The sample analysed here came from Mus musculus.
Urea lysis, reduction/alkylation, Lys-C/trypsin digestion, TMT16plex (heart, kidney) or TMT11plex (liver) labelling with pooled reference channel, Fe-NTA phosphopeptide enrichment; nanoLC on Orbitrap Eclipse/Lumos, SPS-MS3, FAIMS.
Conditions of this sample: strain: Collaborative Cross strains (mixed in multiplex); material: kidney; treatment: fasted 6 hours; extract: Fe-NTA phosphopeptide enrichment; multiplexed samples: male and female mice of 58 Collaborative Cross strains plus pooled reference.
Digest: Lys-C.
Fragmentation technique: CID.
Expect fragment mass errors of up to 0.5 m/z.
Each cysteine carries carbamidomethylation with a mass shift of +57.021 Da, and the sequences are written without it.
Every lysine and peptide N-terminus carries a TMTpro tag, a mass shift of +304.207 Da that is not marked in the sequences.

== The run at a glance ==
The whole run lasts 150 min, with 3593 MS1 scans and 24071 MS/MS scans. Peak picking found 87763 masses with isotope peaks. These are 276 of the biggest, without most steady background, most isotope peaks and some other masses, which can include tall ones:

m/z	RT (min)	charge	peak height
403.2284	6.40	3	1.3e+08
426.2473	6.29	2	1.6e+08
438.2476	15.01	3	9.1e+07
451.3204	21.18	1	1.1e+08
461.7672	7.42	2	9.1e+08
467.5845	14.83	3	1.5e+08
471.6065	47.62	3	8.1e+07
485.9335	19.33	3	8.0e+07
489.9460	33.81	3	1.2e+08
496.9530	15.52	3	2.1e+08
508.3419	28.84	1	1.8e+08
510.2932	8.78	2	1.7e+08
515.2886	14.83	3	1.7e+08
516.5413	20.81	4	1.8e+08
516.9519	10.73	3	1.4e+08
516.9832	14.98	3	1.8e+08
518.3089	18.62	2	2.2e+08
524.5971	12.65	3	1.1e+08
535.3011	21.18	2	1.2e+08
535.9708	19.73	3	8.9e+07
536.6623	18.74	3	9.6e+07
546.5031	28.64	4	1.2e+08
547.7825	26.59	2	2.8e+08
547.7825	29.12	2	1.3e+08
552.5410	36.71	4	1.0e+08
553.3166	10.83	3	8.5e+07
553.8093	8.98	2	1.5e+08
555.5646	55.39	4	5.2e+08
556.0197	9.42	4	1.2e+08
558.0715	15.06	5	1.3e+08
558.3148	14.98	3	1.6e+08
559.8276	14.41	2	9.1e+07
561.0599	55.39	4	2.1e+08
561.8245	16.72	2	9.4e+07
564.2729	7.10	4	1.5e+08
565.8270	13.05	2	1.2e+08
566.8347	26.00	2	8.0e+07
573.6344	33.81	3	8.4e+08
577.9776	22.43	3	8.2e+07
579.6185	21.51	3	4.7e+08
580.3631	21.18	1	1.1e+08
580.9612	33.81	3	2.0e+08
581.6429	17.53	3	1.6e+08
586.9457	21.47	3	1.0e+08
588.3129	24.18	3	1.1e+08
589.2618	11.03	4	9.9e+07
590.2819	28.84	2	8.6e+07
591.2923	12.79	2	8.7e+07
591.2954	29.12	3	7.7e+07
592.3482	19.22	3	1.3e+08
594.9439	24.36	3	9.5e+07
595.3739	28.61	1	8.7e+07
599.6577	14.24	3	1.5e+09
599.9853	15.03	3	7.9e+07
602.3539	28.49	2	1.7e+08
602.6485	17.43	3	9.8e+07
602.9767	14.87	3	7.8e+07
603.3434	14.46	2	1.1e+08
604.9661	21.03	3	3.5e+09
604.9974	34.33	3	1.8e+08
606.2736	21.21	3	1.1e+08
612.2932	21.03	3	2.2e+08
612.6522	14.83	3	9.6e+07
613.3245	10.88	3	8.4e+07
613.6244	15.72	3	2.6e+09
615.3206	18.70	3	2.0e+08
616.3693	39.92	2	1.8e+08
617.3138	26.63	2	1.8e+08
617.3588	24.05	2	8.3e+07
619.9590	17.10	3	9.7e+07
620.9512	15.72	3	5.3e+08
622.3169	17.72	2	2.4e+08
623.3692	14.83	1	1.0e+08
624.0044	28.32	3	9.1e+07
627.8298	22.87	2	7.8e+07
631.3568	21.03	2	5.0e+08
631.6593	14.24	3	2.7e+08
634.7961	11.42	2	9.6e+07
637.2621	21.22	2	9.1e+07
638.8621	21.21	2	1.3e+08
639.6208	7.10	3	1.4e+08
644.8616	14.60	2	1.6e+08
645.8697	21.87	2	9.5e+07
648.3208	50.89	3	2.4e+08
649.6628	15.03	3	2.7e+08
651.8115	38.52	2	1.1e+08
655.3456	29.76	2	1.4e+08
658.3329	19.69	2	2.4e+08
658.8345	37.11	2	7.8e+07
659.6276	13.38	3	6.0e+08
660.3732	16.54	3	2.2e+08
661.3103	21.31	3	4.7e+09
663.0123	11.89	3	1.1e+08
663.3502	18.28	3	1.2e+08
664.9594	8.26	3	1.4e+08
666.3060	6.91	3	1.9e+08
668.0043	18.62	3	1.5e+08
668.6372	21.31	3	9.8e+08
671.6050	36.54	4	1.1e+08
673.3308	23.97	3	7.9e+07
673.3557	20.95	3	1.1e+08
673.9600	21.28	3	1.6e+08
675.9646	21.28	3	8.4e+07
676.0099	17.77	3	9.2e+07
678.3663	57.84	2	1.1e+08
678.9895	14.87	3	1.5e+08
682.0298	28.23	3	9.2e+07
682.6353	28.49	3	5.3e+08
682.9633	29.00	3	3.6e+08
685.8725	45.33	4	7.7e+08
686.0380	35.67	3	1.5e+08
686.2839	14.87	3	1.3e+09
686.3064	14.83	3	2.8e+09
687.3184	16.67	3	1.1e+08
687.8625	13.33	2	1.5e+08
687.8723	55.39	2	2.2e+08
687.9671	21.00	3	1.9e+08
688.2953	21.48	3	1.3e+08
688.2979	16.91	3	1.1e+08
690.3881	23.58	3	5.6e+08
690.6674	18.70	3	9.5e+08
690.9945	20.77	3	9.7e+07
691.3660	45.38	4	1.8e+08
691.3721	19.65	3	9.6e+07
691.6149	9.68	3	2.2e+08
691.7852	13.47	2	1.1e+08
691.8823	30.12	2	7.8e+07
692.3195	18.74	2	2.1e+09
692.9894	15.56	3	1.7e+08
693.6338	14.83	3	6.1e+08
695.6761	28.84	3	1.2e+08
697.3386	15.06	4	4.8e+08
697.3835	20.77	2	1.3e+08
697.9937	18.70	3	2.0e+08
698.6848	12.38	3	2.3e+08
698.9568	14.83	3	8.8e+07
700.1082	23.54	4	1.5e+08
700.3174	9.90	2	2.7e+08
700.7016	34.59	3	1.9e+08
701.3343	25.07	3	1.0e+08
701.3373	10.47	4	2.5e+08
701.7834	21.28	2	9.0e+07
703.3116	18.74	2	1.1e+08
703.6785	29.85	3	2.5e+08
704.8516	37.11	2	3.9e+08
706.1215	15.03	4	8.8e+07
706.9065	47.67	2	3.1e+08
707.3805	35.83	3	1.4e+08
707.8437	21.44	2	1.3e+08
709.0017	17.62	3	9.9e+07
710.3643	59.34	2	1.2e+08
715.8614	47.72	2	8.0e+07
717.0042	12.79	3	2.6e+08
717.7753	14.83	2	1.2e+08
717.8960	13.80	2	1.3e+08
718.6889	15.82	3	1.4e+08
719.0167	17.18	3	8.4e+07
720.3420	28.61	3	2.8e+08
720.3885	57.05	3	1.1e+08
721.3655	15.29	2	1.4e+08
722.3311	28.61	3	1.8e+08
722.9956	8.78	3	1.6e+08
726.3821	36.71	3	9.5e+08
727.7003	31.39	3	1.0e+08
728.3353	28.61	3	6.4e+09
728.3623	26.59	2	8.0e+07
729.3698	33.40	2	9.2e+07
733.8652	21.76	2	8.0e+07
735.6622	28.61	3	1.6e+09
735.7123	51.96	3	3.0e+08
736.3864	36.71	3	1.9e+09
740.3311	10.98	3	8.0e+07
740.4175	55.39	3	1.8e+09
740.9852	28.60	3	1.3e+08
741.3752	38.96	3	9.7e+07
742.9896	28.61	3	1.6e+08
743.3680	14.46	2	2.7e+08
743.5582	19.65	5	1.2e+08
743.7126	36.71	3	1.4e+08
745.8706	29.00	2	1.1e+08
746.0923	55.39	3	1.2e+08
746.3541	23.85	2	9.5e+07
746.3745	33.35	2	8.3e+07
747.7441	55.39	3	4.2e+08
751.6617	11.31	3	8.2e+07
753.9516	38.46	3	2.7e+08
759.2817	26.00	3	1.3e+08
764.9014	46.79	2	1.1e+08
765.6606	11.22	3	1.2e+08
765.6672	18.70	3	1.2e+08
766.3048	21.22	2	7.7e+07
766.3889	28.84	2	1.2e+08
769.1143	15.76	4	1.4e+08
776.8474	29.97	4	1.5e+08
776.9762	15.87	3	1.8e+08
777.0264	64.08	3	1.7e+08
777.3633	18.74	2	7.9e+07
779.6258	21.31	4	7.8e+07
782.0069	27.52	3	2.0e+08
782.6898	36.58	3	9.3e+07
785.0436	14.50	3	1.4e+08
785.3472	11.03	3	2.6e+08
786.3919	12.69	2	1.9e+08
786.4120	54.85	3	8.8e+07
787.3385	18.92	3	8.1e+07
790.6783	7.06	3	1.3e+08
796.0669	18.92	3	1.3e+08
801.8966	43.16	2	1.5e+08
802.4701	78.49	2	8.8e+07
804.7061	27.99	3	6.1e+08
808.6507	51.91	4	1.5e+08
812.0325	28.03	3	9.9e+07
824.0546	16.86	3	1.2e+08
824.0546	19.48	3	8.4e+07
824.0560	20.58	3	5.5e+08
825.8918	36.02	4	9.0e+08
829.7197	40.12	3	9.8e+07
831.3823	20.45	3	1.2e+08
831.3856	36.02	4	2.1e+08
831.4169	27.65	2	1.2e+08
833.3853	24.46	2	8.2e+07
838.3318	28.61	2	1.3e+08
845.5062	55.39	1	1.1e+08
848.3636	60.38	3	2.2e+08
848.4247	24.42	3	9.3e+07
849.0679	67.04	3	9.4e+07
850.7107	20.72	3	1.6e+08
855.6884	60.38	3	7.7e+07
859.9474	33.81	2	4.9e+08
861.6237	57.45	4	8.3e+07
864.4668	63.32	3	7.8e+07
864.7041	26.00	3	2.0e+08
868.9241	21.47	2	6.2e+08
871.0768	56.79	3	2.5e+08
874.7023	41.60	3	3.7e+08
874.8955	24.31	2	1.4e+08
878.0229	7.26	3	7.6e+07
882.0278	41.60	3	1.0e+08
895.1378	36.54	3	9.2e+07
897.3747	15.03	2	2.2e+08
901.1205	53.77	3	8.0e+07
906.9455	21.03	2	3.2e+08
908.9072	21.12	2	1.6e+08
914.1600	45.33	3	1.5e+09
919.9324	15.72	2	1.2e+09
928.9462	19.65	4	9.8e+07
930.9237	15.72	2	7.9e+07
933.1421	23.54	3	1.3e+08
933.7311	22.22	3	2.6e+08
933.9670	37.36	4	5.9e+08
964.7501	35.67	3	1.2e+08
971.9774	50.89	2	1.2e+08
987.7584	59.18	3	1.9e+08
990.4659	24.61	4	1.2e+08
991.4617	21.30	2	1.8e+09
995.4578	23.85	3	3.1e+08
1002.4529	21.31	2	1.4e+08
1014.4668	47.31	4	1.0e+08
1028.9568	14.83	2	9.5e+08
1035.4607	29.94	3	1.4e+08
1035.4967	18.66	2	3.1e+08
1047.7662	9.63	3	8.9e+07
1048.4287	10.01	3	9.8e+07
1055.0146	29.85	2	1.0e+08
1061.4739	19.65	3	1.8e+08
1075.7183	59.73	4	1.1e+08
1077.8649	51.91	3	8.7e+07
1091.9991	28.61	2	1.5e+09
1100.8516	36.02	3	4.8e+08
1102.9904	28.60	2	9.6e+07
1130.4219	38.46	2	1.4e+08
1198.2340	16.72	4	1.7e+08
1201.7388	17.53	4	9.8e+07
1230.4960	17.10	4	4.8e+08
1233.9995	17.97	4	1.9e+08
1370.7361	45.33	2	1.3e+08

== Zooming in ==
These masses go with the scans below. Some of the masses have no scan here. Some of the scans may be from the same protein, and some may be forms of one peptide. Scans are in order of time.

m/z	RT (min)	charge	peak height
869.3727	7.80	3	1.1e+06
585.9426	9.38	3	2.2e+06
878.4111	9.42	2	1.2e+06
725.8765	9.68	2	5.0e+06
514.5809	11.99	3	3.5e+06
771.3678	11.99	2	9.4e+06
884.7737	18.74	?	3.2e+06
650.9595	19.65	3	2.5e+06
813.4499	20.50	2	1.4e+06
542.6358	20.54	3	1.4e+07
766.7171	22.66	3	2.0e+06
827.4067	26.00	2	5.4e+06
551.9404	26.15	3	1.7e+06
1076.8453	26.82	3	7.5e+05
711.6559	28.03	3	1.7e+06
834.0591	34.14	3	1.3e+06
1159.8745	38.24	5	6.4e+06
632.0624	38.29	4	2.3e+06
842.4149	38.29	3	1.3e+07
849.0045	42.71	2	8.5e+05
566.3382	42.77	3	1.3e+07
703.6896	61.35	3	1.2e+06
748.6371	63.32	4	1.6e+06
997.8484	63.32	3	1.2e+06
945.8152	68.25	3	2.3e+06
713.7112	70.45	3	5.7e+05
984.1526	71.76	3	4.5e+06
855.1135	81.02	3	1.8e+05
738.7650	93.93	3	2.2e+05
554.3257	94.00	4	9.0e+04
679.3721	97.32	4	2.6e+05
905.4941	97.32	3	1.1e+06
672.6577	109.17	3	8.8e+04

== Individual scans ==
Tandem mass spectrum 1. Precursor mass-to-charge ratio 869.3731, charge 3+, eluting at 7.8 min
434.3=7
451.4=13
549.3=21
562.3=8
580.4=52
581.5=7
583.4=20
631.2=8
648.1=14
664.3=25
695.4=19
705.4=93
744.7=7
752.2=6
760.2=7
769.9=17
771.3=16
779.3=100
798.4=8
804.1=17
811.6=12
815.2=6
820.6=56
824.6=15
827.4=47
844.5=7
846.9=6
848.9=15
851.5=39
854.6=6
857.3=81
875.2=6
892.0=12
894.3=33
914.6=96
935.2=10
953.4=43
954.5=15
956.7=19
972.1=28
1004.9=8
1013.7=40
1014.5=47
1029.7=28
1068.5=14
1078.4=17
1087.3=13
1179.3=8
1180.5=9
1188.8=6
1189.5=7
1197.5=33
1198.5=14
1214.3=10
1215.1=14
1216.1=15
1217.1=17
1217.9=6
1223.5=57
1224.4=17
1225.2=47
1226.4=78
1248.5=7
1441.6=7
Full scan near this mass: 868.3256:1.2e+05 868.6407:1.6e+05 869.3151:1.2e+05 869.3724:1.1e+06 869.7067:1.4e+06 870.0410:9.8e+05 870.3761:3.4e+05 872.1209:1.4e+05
Match: EDDDDRDEDEDEEDEK
Conf.: very high
Other contenders: none
Fragment ions:
y1 451.4
b2 549.3
y2-H2O 562.3
y2 580.4
y2 iso1 581.5
b7^2 583.4
b3 664.3
y3 695.4
b9^2 705.4
b10^2 or y10-H2O^2 769.9
b4 779.3
y4 824.6
b11^2 827.4
y11^2 857.3
b12^2 892.0
b5 894.3
y12^2 914.6
y5 953.4
y5 iso1 954.5
b13^2 956.7
y13^2 972.1
b14-H2O^2 1004.9
b14^2 1013.7
y14^2 1029.7
y6 1068.5
y15^2 1087.3
y7-NH3 1180.5
y7 1197.5
y7 iso1 1198.5
y9 1441.6

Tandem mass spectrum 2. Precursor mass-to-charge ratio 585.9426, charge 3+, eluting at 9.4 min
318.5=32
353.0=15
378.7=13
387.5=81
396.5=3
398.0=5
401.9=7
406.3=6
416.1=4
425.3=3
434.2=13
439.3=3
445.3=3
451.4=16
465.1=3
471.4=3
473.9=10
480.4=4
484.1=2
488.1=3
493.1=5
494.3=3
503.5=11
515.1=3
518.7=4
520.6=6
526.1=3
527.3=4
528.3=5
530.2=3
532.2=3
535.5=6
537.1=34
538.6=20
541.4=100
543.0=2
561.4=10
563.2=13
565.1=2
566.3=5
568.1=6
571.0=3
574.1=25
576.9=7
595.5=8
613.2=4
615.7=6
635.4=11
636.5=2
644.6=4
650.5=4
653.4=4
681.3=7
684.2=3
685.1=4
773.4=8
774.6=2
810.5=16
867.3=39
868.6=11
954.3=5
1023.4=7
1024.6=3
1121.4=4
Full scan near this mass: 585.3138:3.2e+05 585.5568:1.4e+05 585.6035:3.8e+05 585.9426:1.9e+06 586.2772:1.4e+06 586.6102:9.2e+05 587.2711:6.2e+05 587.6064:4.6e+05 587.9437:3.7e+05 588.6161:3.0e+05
Match: TCDEGSS[Phospho]PSK
Conf.: very high
Other contenders: none
Fragment ions:
y3^2 318.5
y4-H3PO4^2 353.0
b1 406.3
b5^2 or y1-NH3 434.2
y5^2 445.3
y1 451.4
y6^2 473.9
y7^2 or y2 538.6
b7^2 561.4
b2 566.3
y3 635.4
y3 iso1 636.5
b3 681.3
b4 810.5
b5 867.3
b7-H3PO4 1023.4
b7-H3PO4 iso1 1024.6
b7 1121.4

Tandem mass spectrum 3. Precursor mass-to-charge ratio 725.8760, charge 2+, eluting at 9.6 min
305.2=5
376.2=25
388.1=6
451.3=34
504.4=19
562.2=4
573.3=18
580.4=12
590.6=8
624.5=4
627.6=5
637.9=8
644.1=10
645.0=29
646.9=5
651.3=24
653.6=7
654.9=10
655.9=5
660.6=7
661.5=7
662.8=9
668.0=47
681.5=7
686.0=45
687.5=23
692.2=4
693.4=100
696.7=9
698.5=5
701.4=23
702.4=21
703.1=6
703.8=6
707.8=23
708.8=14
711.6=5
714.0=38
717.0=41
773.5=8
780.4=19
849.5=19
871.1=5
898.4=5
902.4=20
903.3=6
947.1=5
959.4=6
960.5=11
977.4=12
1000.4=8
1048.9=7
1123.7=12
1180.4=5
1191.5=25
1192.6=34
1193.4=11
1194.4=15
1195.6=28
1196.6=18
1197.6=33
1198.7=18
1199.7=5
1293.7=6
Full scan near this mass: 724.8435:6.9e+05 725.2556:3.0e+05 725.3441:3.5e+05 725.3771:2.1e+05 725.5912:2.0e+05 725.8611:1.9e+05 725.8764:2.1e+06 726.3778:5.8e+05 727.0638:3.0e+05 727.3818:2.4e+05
Match: AQS[Phospho]EAEK
Conf.: very high
Other contenders: none
Fragment ions:
b1 376.2
y1 451.3
b2 504.4
y2-H2O 562.2
b3-H3PO4 573.3
y2 580.4
y3 651.3
prec-H2O^2 717.0
b5-H3PO4 773.5
y4 780.4
y5-H3PO4 849.5
b6-H3PO4 902.4
b6-H3PO4 iso1 903.3
y6-H3PO4 977.4
b6 1000.4

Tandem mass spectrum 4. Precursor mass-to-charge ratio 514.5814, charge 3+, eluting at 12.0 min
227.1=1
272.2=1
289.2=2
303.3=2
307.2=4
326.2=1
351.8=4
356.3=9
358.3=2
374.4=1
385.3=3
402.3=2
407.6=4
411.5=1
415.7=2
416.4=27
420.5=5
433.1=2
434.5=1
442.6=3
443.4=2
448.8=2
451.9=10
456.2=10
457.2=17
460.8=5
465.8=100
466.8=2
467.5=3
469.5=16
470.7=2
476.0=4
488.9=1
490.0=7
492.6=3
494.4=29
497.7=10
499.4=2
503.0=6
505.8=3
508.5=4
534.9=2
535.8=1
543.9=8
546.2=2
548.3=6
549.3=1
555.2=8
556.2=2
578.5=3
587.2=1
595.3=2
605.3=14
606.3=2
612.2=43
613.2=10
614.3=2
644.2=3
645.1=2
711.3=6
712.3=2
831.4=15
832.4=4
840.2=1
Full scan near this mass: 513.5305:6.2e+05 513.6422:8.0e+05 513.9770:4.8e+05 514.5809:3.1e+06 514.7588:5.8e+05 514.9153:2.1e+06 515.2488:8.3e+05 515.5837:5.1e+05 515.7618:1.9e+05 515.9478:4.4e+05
Match: DQGPEVGVS[Phospho]NR
Conf.: very high
Other contenders: none
Fragment ions:
y2 289.2
y6^2 356.3
b5^2 416.4
y9-H3PO4^2 448.8
y3 456.2
b6^2 465.8
y8^2 469.5
b7^2 494.4
y9^2 497.7
b8-H2O^2 534.9
b8^2 543.9
b2 548.3
b2 iso1 549.3
y4 555.2
y4 iso1 556.2
b9-H3PO4^2 578.5
b3 605.3
b3 iso1 606.3
y5 612.2
y5 iso1 613.2
y6 711.3
y6 iso1 712.3
b5 831.4
b5 iso1 832.4

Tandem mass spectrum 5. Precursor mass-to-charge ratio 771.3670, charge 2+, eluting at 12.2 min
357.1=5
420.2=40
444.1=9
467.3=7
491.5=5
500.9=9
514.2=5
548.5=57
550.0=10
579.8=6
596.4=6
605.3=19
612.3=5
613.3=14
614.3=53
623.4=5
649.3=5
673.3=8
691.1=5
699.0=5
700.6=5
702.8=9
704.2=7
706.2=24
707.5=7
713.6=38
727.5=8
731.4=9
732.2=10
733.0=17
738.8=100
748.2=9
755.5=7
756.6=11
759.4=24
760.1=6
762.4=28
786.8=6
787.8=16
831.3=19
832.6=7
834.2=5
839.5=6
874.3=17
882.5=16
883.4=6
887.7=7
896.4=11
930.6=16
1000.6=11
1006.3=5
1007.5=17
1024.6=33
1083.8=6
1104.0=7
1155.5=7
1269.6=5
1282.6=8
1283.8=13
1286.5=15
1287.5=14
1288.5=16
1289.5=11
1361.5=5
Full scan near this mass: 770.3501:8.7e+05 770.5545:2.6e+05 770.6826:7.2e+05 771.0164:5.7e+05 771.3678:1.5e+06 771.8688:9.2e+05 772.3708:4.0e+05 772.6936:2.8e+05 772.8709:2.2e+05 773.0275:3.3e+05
Same neutral mass as scan 4, at another charge and at about the same time. Recurring here: scan 4's b2, b3, b5 and y5.
Match: DQGPEVGVS[Phospho]NR
Conf.: very high
Other contenders: none
Fragment ions:
b1 420.2
y5-H3PO4 514.2
b2 548.5
b3 605.3
y5 612.3
y6-H3PO4 613.3
prec-H2O^2 762.4
b5 831.3
y8-H3PO4 839.5
y9-H3PO4 896.4
b6 930.6
y10-H3PO4 1024.6
b9-H3PO4 1155.5
b10-H3PO4 1269.6

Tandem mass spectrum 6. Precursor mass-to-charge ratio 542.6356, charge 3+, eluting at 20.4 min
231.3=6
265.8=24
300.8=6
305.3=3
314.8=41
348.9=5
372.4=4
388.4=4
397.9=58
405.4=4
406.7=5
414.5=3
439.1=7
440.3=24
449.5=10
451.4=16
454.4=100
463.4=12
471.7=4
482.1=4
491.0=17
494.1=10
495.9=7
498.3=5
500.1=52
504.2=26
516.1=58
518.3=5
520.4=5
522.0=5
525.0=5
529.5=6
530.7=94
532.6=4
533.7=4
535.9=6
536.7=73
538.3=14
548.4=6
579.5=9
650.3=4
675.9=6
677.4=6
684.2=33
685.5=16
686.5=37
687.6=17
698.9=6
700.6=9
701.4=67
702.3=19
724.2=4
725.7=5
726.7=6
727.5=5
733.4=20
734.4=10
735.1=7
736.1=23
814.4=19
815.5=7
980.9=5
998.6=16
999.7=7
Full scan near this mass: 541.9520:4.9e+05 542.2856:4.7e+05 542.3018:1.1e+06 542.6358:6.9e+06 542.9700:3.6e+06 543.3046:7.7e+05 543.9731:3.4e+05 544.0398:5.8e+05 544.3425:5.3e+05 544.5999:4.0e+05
Match: RS[Phospho]PSIYSK
Conf.: high
Other contenders: none
Fragment ions:
b2-H3PO4^2 265.8
b2^2 314.8
b4-H2O^2 397.9
b4^2 406.7
b5-H3PO4^2 414.5
y1 or y5^2 451.4
b5-H2O^2 454.4
b5^2 463.4
y6-H2O^2 491.0
b6-H3PO4^2 495.9
y6^2 500.1
y2-H2O 520.4
prec-H2O^3 536.7
y2 538.3
b7-H2O^2 579.5
y3 701.4
y3 iso1 702.3
y4 814.4
y4 iso1 815.5
y6 998.6
y6 iso1 999.7

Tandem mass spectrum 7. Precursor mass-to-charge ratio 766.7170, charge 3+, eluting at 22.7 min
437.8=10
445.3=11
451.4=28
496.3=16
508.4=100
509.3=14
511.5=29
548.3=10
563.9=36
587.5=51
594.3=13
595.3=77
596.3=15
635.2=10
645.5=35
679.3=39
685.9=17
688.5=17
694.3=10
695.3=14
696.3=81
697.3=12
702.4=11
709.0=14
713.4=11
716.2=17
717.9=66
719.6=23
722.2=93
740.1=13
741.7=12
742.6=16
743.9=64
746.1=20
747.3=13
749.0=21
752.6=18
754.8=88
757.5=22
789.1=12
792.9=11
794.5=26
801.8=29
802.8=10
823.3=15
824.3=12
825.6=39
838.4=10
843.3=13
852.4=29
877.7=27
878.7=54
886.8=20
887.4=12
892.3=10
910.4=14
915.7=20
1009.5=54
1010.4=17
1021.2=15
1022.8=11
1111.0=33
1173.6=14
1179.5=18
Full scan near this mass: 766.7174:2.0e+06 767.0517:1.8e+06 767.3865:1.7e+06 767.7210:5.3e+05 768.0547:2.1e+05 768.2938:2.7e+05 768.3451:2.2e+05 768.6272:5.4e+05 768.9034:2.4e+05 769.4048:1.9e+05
Match: QDSSTSVTS[Phospho]PVETSGK
Conf.: high
Other contenders: QDSSTSVT[Phospho]SPVETSGK (very low)
Fragment ions for the leading candidate:
y1 451.4
y2 508.4
y2 iso1 509.3
y7^2 511.5
b2 548.3
y3 595.3
y3 iso1 596.3
b3 635.2
y9^2 645.5
y4 696.3
y4 iso1 697.3
b4 722.2
y12-H3PO4^2 740.1
y12^2 789.1
b12^2 801.8
b5 823.3
y5 825.6
b13^2 852.4
b6 910.4
b7 1009.5
b7 iso1 1010.4

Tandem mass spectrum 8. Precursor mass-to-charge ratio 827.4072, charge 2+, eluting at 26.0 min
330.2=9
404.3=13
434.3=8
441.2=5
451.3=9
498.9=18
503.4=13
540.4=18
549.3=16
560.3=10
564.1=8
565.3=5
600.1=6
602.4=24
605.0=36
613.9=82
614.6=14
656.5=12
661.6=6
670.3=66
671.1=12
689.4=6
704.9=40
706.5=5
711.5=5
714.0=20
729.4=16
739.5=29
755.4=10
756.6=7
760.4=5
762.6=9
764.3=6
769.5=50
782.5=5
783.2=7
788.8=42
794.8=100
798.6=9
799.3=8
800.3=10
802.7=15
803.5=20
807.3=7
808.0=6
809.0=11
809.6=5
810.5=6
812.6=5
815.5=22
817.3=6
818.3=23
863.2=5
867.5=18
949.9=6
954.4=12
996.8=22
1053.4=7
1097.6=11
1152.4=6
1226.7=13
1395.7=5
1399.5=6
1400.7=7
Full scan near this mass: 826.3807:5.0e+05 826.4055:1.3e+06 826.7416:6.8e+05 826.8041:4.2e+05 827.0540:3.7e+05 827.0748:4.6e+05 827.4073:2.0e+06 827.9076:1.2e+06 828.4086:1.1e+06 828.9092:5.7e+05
Match: VVVHQETEIS[Phospho]E
Conf.: very high
Other contenders: none
Fragment ions:
y3-H3PO4 330.2
b1 404.3
b5^2 434.3
b6^2 498.9
b2 503.4
y5-H3PO4 560.3
b3 602.4
b8^2 613.9
b9^2 670.3
y6-H3PO4 689.4
b10-H3PO4^2 704.9
a4 711.5
b4 739.5
y7-H3PO4 817.3
prec-H2O^2 818.3
b5 867.5
y8-H3PO4 954.4
b6 996.8
y9-H3PO4 1053.4
b7 1097.6
b8 1226.7

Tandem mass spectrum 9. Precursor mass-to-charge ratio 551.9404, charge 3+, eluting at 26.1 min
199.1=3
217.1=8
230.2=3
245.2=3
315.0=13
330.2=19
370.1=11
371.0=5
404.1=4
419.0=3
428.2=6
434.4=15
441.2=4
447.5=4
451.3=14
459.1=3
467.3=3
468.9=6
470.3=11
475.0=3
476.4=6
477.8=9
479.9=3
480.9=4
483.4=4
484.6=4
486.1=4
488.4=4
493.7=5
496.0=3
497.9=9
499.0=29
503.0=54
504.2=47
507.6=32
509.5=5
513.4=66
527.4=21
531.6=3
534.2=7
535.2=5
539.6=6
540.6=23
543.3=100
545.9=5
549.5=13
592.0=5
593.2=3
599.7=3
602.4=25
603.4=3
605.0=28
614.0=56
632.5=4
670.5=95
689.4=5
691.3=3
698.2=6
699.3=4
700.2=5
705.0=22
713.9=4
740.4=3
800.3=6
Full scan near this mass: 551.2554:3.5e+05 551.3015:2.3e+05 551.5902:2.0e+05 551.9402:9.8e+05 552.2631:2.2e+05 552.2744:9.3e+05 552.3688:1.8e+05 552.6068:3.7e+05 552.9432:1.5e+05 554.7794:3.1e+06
Same neutral mass as scan 8, at another charge and at about the same time. The peaks in common include scan 8's b1, b3, b5^2, b6^2, b8^2 and b9^2.
Match: VVVHQETEIS[Phospho]E
Conf.: very high
Other contenders: none
Fragment ions:
y2-H3PO4 217.1
y2 315.0
y3-H3PO4 330.2
b4^2 370.1
b1 404.1
y3 428.2
b5^2 434.4
y4-H3PO4 459.1
y8-H3PO4^2 477.8
b6^2 499.0
b7-H2O^2 540.6
b7^2 549.5
b3 602.4
b3 iso1 603.4
b8-H2O^2 605.0
b8^2 614.0
b9^2 670.5
b10-H3PO4^2 705.0

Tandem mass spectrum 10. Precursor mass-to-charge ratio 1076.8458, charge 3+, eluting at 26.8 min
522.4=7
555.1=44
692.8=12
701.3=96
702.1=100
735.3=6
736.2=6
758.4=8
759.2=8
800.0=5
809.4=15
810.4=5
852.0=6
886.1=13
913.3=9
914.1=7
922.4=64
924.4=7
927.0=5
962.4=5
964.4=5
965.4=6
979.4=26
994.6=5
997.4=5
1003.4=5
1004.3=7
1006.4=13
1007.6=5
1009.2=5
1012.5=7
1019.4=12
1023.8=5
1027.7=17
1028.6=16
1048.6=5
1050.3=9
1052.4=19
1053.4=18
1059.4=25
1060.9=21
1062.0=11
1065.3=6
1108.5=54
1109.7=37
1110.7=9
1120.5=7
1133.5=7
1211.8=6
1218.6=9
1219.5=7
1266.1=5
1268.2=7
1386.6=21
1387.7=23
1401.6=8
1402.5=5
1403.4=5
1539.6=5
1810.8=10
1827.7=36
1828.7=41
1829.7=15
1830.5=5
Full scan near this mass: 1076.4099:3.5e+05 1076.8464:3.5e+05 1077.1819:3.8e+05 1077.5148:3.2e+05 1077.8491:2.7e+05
Match: QENSSNSS[Phospho]PAPETNPPVPSDGTEAK
Conf.: low
Other contenders: QENSSNS[Phospho]SPAPETNPPVPSDGTEAK (very low); QENS[Phospho]SNSSPAPETNPPVPSDGTEAK (very low); QENSS[Phospho]NSSPAPETNPPVPSDGTEAK (very low)
Fragment ions for the leading candidate:
y2 522.4
y8^2 555.1
y11^2 701.3
y13-H2O^2 800.0
y5 809.4
y5 iso1 810.4
y15^2 922.4
y6 924.4
b16-H3PO4^2 962.4
b6 964.4
y7-NH3 994.6
y17^2 1006.4
b17-H2O^2 or b17-NH3^2 1052.4
b17^2 or b18-H3PO4^2 1060.9
y8 1108.5
b8-H3PO4 1120.5
b8 1218.6
b8 iso1 1219.5
y22-H2O^2 1268.2
b10 1386.6
y11 1401.6
y11 iso1 1402.5
b14-NH3 1810.8
b14 1827.7
b14 iso1 1828.7

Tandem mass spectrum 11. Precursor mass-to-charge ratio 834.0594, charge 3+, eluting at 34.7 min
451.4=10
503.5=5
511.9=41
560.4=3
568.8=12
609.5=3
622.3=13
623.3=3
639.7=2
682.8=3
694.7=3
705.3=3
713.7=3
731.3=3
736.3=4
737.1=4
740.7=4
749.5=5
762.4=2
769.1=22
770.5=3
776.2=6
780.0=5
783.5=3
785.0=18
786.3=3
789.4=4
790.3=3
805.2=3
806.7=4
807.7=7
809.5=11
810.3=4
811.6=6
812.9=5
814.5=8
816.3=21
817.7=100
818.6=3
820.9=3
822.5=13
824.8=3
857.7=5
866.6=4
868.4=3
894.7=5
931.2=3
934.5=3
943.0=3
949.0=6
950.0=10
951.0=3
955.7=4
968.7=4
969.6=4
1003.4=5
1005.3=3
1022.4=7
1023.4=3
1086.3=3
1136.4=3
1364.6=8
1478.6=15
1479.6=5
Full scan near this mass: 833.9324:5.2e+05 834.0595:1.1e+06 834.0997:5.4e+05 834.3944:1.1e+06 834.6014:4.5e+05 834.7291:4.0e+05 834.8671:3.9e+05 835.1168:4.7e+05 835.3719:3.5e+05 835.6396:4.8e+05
Match: SDSS[Phospho]LETMENPGVM[Oxidation]GNK
Conf.: low
Other contenders: SDS[Phospho]SLETMENPGVM[Oxidation]GNK (very low); S[Phospho]DSSLETMENPGVM[Oxidation]GNK (very low)
Fragment ions for the leading candidate:
y1 451.4
y7^2 511.9
y8^2 568.8
y3 622.3
y3 iso1 623.3
b9^2 682.8
y11^2 749.5
y4 769.1
b13-H3PO4^2 817.7
y5 868.4
b6 1003.4
y7 1022.4
y7 iso1 1023.4
b9 1364.6
b10 1478.6
b10 iso1 1479.6

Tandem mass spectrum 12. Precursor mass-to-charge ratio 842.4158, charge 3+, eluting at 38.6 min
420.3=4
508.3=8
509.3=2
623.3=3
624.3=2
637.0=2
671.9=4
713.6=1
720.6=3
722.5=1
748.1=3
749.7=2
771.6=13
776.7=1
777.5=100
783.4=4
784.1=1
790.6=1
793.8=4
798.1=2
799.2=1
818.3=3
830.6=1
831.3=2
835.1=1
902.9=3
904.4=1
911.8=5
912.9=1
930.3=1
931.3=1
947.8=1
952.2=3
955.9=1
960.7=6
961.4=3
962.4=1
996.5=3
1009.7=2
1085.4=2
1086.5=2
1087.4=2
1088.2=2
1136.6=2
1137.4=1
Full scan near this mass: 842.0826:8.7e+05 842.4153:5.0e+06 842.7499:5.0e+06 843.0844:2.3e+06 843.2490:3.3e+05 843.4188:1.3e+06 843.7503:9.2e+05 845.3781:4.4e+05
Match: DQGPEVGVS[Phospho]NRS[Phospho]LVDGK
Conf.: very high
Other contenders: none
Fragment ions:
b1 420.3
y2 508.3
y2 iso1 509.3
y3 623.3
y3 iso1 624.3
y5-NH3 818.3
b5 831.3
y14-H3PO4^2 911.8
b15-H3PO4^2 960.7
b15^2 1009.7
b8 1086.5
b8 iso1 1087.4

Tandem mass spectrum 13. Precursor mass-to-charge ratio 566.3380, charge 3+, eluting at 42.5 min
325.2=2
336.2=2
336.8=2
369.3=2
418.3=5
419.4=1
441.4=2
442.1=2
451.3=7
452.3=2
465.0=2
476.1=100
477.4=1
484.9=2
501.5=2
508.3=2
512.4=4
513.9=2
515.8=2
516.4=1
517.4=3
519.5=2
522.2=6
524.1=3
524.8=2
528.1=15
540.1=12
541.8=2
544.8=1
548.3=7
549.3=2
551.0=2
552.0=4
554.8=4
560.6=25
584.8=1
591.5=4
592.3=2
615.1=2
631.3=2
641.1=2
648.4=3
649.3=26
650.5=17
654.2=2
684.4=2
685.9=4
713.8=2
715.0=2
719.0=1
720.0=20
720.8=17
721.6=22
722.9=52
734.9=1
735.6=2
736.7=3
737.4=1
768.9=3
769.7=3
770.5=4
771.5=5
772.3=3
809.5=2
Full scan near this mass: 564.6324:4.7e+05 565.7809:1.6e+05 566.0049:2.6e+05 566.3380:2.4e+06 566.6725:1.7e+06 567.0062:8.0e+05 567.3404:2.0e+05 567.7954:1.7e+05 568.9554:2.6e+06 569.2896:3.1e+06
Match: LPRPLS[Phospho]PTK
Conf.: high
Other contenders: IPRPLS[Phospho]PTK (very low)
Fragment ions for the leading candidate:
b1 418.3
b1 iso1 419.4
y1 451.3
y1 iso1 452.3
b6-H3PO4^2 476.1
y6^2 513.9
prec-H2O^3 560.6
y3 649.3

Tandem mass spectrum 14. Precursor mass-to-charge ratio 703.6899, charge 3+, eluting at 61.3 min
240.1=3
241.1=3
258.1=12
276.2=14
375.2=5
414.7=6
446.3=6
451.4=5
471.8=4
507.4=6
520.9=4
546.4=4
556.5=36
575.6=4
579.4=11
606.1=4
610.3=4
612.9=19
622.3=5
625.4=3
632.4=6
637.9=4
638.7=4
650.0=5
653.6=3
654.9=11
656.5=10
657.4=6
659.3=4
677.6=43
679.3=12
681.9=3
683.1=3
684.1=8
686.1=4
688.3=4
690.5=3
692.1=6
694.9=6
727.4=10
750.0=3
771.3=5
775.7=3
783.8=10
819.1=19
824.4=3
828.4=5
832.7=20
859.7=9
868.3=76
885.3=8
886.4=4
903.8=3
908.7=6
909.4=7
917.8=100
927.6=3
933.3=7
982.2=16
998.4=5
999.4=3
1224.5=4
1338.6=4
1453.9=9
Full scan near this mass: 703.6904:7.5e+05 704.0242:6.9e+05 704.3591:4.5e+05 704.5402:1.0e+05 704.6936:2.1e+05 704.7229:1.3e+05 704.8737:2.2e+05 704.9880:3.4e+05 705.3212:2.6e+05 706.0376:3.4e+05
Match: AAQAS[Phospho]LNALNDPIAVEQ
Conf.: very high
Other contenders: none
Fragment ions:
y2-H2O 258.1
y2 276.2
y3 375.2
y4 446.3
b8-H3PO4^2 507.4
b8^2 556.5
b3 575.6
b9^2 612.9
y6 656.5
b11^2 727.4
b13-H3PO4^2 783.8
b14-H3PO4^2 819.1
b13^2 832.7
b14^2 868.3
y8 885.3
y8 iso1 886.4
b15^2 917.8
b16-H3PO4^2 933.3
b16^2 982.2
b10 1338.6
b11 1453.9

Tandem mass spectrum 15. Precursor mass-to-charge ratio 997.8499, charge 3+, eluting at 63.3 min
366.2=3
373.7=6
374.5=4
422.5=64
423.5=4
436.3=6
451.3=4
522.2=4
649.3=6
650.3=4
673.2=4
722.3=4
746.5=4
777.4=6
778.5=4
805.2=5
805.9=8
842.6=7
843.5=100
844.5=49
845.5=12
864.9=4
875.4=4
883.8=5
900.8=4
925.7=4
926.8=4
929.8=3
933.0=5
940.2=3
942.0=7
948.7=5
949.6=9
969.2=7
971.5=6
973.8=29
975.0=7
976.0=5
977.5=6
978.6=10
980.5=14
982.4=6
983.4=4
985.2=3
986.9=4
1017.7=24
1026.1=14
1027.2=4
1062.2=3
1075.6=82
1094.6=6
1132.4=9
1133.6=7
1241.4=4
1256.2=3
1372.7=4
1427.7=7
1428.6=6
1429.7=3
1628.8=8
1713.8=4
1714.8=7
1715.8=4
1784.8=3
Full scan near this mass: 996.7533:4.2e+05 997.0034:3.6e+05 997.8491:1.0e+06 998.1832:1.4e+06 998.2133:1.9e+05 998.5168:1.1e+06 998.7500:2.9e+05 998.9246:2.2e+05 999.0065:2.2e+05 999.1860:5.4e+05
Match: MPDEPEEPVVTVSS[Phospho]PAVPPPTK
Conf.: high
Other contenders: MPDEPEEPVVTVS[Phospho]SPAVPPPTK (very low)
Fragment ions for the leading candidate:
y5^2 422.5
b1 436.3
y1 451.3
y3 649.3
y4 746.5
b4 777.4
b4 iso1 778.5
b12-H2O^2 or b12-NH3^2 805.9
y5 843.5
y5 iso1 844.5
b7 1132.4
b7 iso1 1133.6
b10 1427.7
b10 iso1 1428.6
b13 1714.8
b13 iso1 1715.8

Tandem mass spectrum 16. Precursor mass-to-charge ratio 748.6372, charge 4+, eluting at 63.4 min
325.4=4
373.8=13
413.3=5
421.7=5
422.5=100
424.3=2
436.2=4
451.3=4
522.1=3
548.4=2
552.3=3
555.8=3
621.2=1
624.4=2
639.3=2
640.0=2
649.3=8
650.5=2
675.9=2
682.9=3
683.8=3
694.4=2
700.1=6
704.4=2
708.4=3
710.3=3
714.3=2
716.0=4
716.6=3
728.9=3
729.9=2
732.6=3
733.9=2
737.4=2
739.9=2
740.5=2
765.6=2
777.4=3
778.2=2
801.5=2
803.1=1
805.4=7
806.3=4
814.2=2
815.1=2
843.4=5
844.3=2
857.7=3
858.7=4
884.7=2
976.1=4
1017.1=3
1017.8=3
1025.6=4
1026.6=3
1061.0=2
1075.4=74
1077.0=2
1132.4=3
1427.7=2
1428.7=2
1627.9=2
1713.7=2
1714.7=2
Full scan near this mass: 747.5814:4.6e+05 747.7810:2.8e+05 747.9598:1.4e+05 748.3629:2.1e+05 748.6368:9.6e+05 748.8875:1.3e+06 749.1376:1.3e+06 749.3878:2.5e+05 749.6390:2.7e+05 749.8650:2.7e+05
Same neutral mass as scan 15, in a different charge state and at about the same time. Recurring here: that scan's b4, b7, b10, b13, y1, y3, y5 and y5^2.
Match: MPDEPEEPVVTVSS[Phospho]PAVPPPTK
Conf.: very high
Other contenders: none
Fragment ions:
y3^2 325.4
y4^2 373.8
y5^2 422.5
b1 436.2
y1 451.3
y2 552.3
y8^2 555.8
y9^2 639.3
y3 649.3
y3 iso1 650.5
y10^2 682.9
y12-H3PO4^2 733.9
b4 777.4
b12-H2O^2 805.4
y5 843.4
y5 iso1 844.3
b17^2 1075.4
b7 1132.4
b10 1427.7
b10 iso1 1428.7
b13 1714.7

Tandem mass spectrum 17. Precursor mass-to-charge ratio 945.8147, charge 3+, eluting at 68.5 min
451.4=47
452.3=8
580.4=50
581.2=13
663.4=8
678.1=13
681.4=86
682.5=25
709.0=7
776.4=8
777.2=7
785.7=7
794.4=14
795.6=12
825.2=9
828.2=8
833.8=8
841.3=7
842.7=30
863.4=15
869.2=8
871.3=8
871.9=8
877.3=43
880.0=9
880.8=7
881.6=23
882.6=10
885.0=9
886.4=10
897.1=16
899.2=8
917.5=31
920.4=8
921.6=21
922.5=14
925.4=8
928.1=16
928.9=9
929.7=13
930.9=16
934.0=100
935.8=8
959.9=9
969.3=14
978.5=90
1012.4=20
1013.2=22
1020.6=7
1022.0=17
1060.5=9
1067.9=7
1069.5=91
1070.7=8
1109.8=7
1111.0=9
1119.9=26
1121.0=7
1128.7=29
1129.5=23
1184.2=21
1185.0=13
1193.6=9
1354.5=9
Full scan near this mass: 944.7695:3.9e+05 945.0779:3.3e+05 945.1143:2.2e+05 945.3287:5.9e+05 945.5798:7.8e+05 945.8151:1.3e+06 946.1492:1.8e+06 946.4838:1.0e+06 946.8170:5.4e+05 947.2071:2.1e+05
Match: GS[Phospho]PTGSSPNNASELSLASLTEK
Conf.: low
Other contenders: GSPTGSS[Phospho]PNNASELSLASLTEK (very low); GSPTGS[Phospho]SPNNASELSLASLTEK (very low); GSPT[Phospho]GSSPNNASELSLASLTEK (very low)
Fragment ions for the leading candidate:
y1 451.4
y1 iso1 452.3
y2 580.4
y2 iso1 581.2
y3-H2O 663.4
b11^2 678.1
y3 681.4
y3 iso1 682.5
b13^2 785.7
y4 794.4
b14^2 842.7
b6 871.3
y5 881.6
y5 iso1 882.6
b20^2 1128.7
b21-H2O^2 1184.2
b11 1354.5

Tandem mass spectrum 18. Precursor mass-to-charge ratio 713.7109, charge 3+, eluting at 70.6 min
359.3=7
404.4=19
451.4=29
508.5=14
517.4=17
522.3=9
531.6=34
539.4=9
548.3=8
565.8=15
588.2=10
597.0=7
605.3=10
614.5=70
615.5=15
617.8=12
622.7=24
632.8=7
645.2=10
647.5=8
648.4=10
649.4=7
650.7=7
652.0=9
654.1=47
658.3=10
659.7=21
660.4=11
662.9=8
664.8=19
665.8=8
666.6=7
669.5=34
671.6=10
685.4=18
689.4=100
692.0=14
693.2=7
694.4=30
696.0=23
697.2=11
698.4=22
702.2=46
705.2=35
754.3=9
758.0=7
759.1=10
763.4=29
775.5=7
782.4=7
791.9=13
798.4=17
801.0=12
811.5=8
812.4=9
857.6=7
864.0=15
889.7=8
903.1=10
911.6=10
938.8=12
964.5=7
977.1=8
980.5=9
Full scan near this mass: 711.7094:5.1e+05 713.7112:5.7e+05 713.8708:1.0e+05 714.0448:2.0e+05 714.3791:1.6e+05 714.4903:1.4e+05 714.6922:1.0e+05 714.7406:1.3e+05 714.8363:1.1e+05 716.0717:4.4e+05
Match: VPLPSLS[Phospho]PTM[Oxidation]QAGTIAR
Conf.: high
Other contenders: none
Fragment ions:
y3 359.3
b1 404.4
y5 517.4
y10^2 531.6
b8-H3PO4^2 539.4
y6 or b8^2 588.2
b3 614.5
b3 iso1 615.5
y12^2 671.6
y7-H2O 698.4
y14^2 or b12-H3PO4^2 763.4
b6 911.6
y9 964.5

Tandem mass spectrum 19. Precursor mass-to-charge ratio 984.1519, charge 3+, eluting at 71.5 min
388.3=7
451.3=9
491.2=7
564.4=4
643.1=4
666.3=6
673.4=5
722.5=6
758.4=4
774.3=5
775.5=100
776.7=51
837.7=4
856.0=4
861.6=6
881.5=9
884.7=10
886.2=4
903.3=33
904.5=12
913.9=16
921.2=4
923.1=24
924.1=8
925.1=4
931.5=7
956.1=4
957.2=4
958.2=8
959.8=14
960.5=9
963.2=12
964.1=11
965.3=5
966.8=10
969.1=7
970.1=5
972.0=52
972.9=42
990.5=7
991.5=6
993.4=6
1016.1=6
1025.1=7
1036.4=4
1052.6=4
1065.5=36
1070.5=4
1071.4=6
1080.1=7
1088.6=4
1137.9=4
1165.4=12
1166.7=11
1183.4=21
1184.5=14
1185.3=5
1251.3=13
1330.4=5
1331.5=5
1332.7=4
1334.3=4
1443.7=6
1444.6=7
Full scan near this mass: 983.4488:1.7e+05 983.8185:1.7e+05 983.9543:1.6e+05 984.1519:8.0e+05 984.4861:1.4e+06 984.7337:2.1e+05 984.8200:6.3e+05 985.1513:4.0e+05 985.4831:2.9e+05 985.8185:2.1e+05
Match: Y[Phospho]SSCSTIFLDDSTVSQPNLK
Conf.: low
Other contenders: YS[Phospho]SCSTIFLDDSTVSQPNLK (very low); YSS[Phospho]CSTIFLDDSTVSQPNLK (very low); YSSCS[Phospho]TIFLDDSTVSQPNLK (very low)
Fragment ions for the leading candidate:
y4^2 388.3
y1 451.3
y2 564.4
y4 775.5
y13^2 884.7
y5 903.3
y5 iso1 904.5
b13^2 931.5
b5 969.1
b5 iso1 970.1
b14-H2O^2 972.0
y6 990.5
b6 1070.5
b16^2 1088.6
b7-H2O 1165.4
b7 1183.4
b7 iso1 1184.5
b8 1330.4
b8 iso1 1331.5
b9 1443.7
b9 iso1 1444.6

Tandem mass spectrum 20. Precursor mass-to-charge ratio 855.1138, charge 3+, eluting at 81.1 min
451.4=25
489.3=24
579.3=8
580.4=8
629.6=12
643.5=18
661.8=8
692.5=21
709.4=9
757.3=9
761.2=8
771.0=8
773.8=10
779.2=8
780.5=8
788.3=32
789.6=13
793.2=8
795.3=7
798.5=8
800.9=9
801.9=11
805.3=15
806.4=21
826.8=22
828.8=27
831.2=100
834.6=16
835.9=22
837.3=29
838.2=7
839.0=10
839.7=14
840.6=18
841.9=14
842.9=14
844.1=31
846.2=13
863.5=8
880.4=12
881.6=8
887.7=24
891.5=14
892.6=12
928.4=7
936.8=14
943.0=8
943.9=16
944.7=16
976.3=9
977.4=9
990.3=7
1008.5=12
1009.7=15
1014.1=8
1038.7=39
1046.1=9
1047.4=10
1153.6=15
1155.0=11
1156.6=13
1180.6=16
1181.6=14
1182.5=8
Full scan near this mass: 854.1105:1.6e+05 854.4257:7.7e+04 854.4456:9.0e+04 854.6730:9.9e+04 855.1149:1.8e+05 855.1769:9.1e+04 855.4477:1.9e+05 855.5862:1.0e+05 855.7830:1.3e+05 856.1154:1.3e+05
Match: AYGLLS[Phospho]PCHPYDILQK
Conf.: high
Other contenders: none
Fragment ions:
y1 451.4
y2 579.3
b9-H3PO4^2 643.5
y3 or b9^2 692.5
b4 709.4
y10^2 788.3
y4 805.3
b12-H3PO4^2 831.2
b6-H3PO4 891.5
b13^2 936.8
b14-H3PO4^2 943.9
y7 1180.6
y7 iso1 1181.6

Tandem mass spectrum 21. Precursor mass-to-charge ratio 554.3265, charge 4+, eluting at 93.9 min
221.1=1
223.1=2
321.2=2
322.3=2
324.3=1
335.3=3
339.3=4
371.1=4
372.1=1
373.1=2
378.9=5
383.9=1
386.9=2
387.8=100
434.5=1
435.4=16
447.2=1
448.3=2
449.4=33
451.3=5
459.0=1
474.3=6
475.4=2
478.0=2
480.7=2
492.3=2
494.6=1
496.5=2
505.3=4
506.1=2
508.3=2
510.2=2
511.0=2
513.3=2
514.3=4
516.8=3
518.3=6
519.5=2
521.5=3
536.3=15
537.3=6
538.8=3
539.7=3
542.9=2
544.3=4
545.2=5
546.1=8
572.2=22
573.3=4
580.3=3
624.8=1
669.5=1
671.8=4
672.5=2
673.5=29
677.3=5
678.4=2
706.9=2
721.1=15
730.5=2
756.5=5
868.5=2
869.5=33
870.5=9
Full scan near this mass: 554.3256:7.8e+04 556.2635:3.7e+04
Match: GLAPLLPS[Phospho]PPLPPEK
Conf.: very high
Other contenders: none
Fragment ions:
y4^2 387.8
b6^2 or y5-H2O^2 435.4
y1 451.3
b3 546.1
y2 580.3
b11-H3PO4^2 671.8
y9^2 673.5
y3 677.3
y3 iso1 678.4
b11^2 or y10-H2O^2 721.1
b6 869.5

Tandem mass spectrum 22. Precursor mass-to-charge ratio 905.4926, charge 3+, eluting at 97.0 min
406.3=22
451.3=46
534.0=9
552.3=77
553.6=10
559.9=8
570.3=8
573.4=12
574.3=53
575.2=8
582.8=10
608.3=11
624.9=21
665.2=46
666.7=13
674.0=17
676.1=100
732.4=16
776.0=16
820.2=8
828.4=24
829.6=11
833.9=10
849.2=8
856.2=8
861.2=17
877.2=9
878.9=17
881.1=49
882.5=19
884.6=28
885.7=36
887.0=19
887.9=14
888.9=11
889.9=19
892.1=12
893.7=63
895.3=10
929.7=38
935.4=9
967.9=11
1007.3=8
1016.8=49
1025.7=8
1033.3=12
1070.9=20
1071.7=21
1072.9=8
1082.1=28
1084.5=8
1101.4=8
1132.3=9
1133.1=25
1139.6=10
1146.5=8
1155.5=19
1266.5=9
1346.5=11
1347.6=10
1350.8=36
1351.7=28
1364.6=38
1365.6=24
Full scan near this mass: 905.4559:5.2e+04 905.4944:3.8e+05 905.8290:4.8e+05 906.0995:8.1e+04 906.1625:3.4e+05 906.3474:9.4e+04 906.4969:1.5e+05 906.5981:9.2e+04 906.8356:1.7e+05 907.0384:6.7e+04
Match: TPAPS[Phospho]PQTSLPNPITYLTK
Conf.: very high
Other contenders: none
Fragment ions:
b1 406.3
y1 451.3
y2 552.3
y7^2 570.3
b3 574.3
b3 iso1 575.2
y3 665.2
b10-H2O^2 674.0
y9^2 676.1
y10^2 732.4
y11^2 776.0
y4 828.4
b14-H2O^2 884.6
b14^2 893.7
y5 929.7
b6 935.4
b16-H2O^2 1016.8
b17-H3PO4^2 1033.3
y16^2 1070.9
b17^2 1082.1
b18^2 1133.1
y7 1139.6
y9 1350.8
y9 iso1 1351.7
b10 1364.6
b10 iso1 1365.6

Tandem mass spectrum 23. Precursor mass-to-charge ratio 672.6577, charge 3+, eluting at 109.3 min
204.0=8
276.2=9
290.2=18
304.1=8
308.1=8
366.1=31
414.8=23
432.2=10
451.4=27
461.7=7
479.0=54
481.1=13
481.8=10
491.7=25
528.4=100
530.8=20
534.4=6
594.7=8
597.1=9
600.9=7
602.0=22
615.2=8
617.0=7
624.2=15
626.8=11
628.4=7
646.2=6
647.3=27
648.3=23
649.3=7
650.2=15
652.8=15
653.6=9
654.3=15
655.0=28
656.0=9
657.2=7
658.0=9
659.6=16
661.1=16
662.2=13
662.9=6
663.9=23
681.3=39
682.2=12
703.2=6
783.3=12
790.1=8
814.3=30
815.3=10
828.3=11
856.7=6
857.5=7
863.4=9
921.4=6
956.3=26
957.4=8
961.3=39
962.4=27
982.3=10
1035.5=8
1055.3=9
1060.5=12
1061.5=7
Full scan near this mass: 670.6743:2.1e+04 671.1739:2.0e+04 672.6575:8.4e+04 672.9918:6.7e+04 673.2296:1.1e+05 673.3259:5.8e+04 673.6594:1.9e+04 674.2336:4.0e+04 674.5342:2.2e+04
Match: DNFFQVFS[Phospho]PVFER
Conf.: very high
Other contenders: none
Fragment ions:
y2 304.1
y7-H3PO4^2 432.2
y7^2 481.1
b6^2 528.4
y8^2 530.8
b2 534.4
y9^2 594.7
b7^2 602.0
y5 647.3
b3 681.3
b3 iso1 682.2
b10^2 783.3
y6 814.3
y6 iso1 815.3
b4 828.3
b11^2 856.7
y7-H3PO4 863.4
b12^2 921.4
b5 956.3
b5 iso1 957.4
y7 961.3
y7 iso1 962.4
y8 1060.5
y8 iso1 1061.5

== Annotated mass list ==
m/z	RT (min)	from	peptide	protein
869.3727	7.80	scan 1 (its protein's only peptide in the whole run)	EDDDDRDEDEDEEDEK	Calr (rests on one peptide)
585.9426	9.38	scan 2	TCDEGSS[Phospho]PSK	Nktr
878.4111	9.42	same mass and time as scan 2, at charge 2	TCDEGSS[Phospho]PSK	Nktr
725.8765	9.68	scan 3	AQS[Phospho]EAEK	Msn (or a close relative)
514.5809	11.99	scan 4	DQGPEVGVS[Phospho]NR	Slc26a1
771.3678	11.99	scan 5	DQGPEVGVS[Phospho]NR	Slc26a1
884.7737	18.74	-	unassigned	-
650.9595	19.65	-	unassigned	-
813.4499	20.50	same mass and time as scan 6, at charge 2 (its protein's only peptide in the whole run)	RS[Phospho]PSIYSK	Cldn8 (rests on one peptide)
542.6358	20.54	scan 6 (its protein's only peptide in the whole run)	RS[Phospho]PSIYSK	Cldn8 (rests on one peptide)
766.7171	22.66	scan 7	QDSSTSVTS[Phospho]PVETSGK (site uncertain)	Nktr
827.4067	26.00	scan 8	VVVHQETEIS[Phospho]E	Epb41
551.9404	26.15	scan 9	VVVHQETEIS[Phospho]E	Epb41
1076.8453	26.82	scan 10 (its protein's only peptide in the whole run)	QENSSNSS[Phospho]PAPETNPPVPSDGTEAK (site uncertain)	Bcl7a (rests on one peptide)
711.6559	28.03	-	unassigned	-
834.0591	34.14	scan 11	SDSS[Phospho]LETMENPGVM[Oxidation]GNK (site uncertain)	Inpp5f
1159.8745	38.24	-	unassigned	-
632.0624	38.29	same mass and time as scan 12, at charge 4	DQGPEVGVS[Phospho]NRS[Phospho]LVDGK	Slc26a1
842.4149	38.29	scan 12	DQGPEVGVS[Phospho]NRS[Phospho]LVDGK	Slc26a1
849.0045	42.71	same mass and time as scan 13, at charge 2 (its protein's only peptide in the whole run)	LPRPLS[Phospho]PTK	Ppp1r13b (or a close relative) (rests on one peptide)
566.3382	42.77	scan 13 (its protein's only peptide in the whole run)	LPRPLS[Phospho]PTK	Ppp1r13b (or a close relative) (rests on one peptide)
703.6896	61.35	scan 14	AAQAS[Phospho]LNALNDPIAVEQ	Utrn
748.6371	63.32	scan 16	MPDEPEEPVVTVSS[Phospho]PAVPPPTK	Brd4
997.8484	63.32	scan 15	MPDEPEEPVVTVSS[Phospho]PAVPPPTK (site uncertain)	Brd4
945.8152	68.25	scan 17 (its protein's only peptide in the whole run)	GS[Phospho]PTGSSPNNASELSLASLTEK (site uncertain)	Specc1 (rests on one peptide)
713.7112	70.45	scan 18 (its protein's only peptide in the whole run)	VPLPSLS[Phospho]PTM[Oxidation]QAGTIAR	Dlat (rests on one peptide)
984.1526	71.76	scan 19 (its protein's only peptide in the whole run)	Y[Phospho]SSCSTIFLDDSTVSQPNLK (site uncertain)	Ccny (rests on one peptide)
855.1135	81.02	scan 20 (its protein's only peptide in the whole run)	AYGLLS[Phospho]PCHPYDILQK	Arl14ep (rests on one peptide)
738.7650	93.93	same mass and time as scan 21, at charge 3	GLAPLLPS[Phospho]PPLPPEK	Arid5b
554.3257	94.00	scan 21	GLAPLLPS[Phospho]PPLPPEK	Arid5b
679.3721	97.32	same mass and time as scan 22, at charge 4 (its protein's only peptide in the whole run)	TPAPS[Phospho]PQTSLPNPITYLTK	Ndufb10 (rests on one peptide)
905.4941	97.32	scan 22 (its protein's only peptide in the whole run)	TPAPS[Phospho]PQTSLPNPITYLTK	Ndufb10 (rests on one peptide)
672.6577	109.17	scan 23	DNFFQVFS[Phospho]PVFER	Dnajc2

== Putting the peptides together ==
- Scans 2 and 7: 2 peptides of NK-tumor recognition protein (Nktr, P30415). These scans cover residues 1054-1063 and 1187-1202 of its 1453 residues.
- Scans 4, 5 and 12: 2 peptides of Sulfate anion transporter 1 (Slc26a1, P58735). These scans cover residues 579-595 of its 704 residues.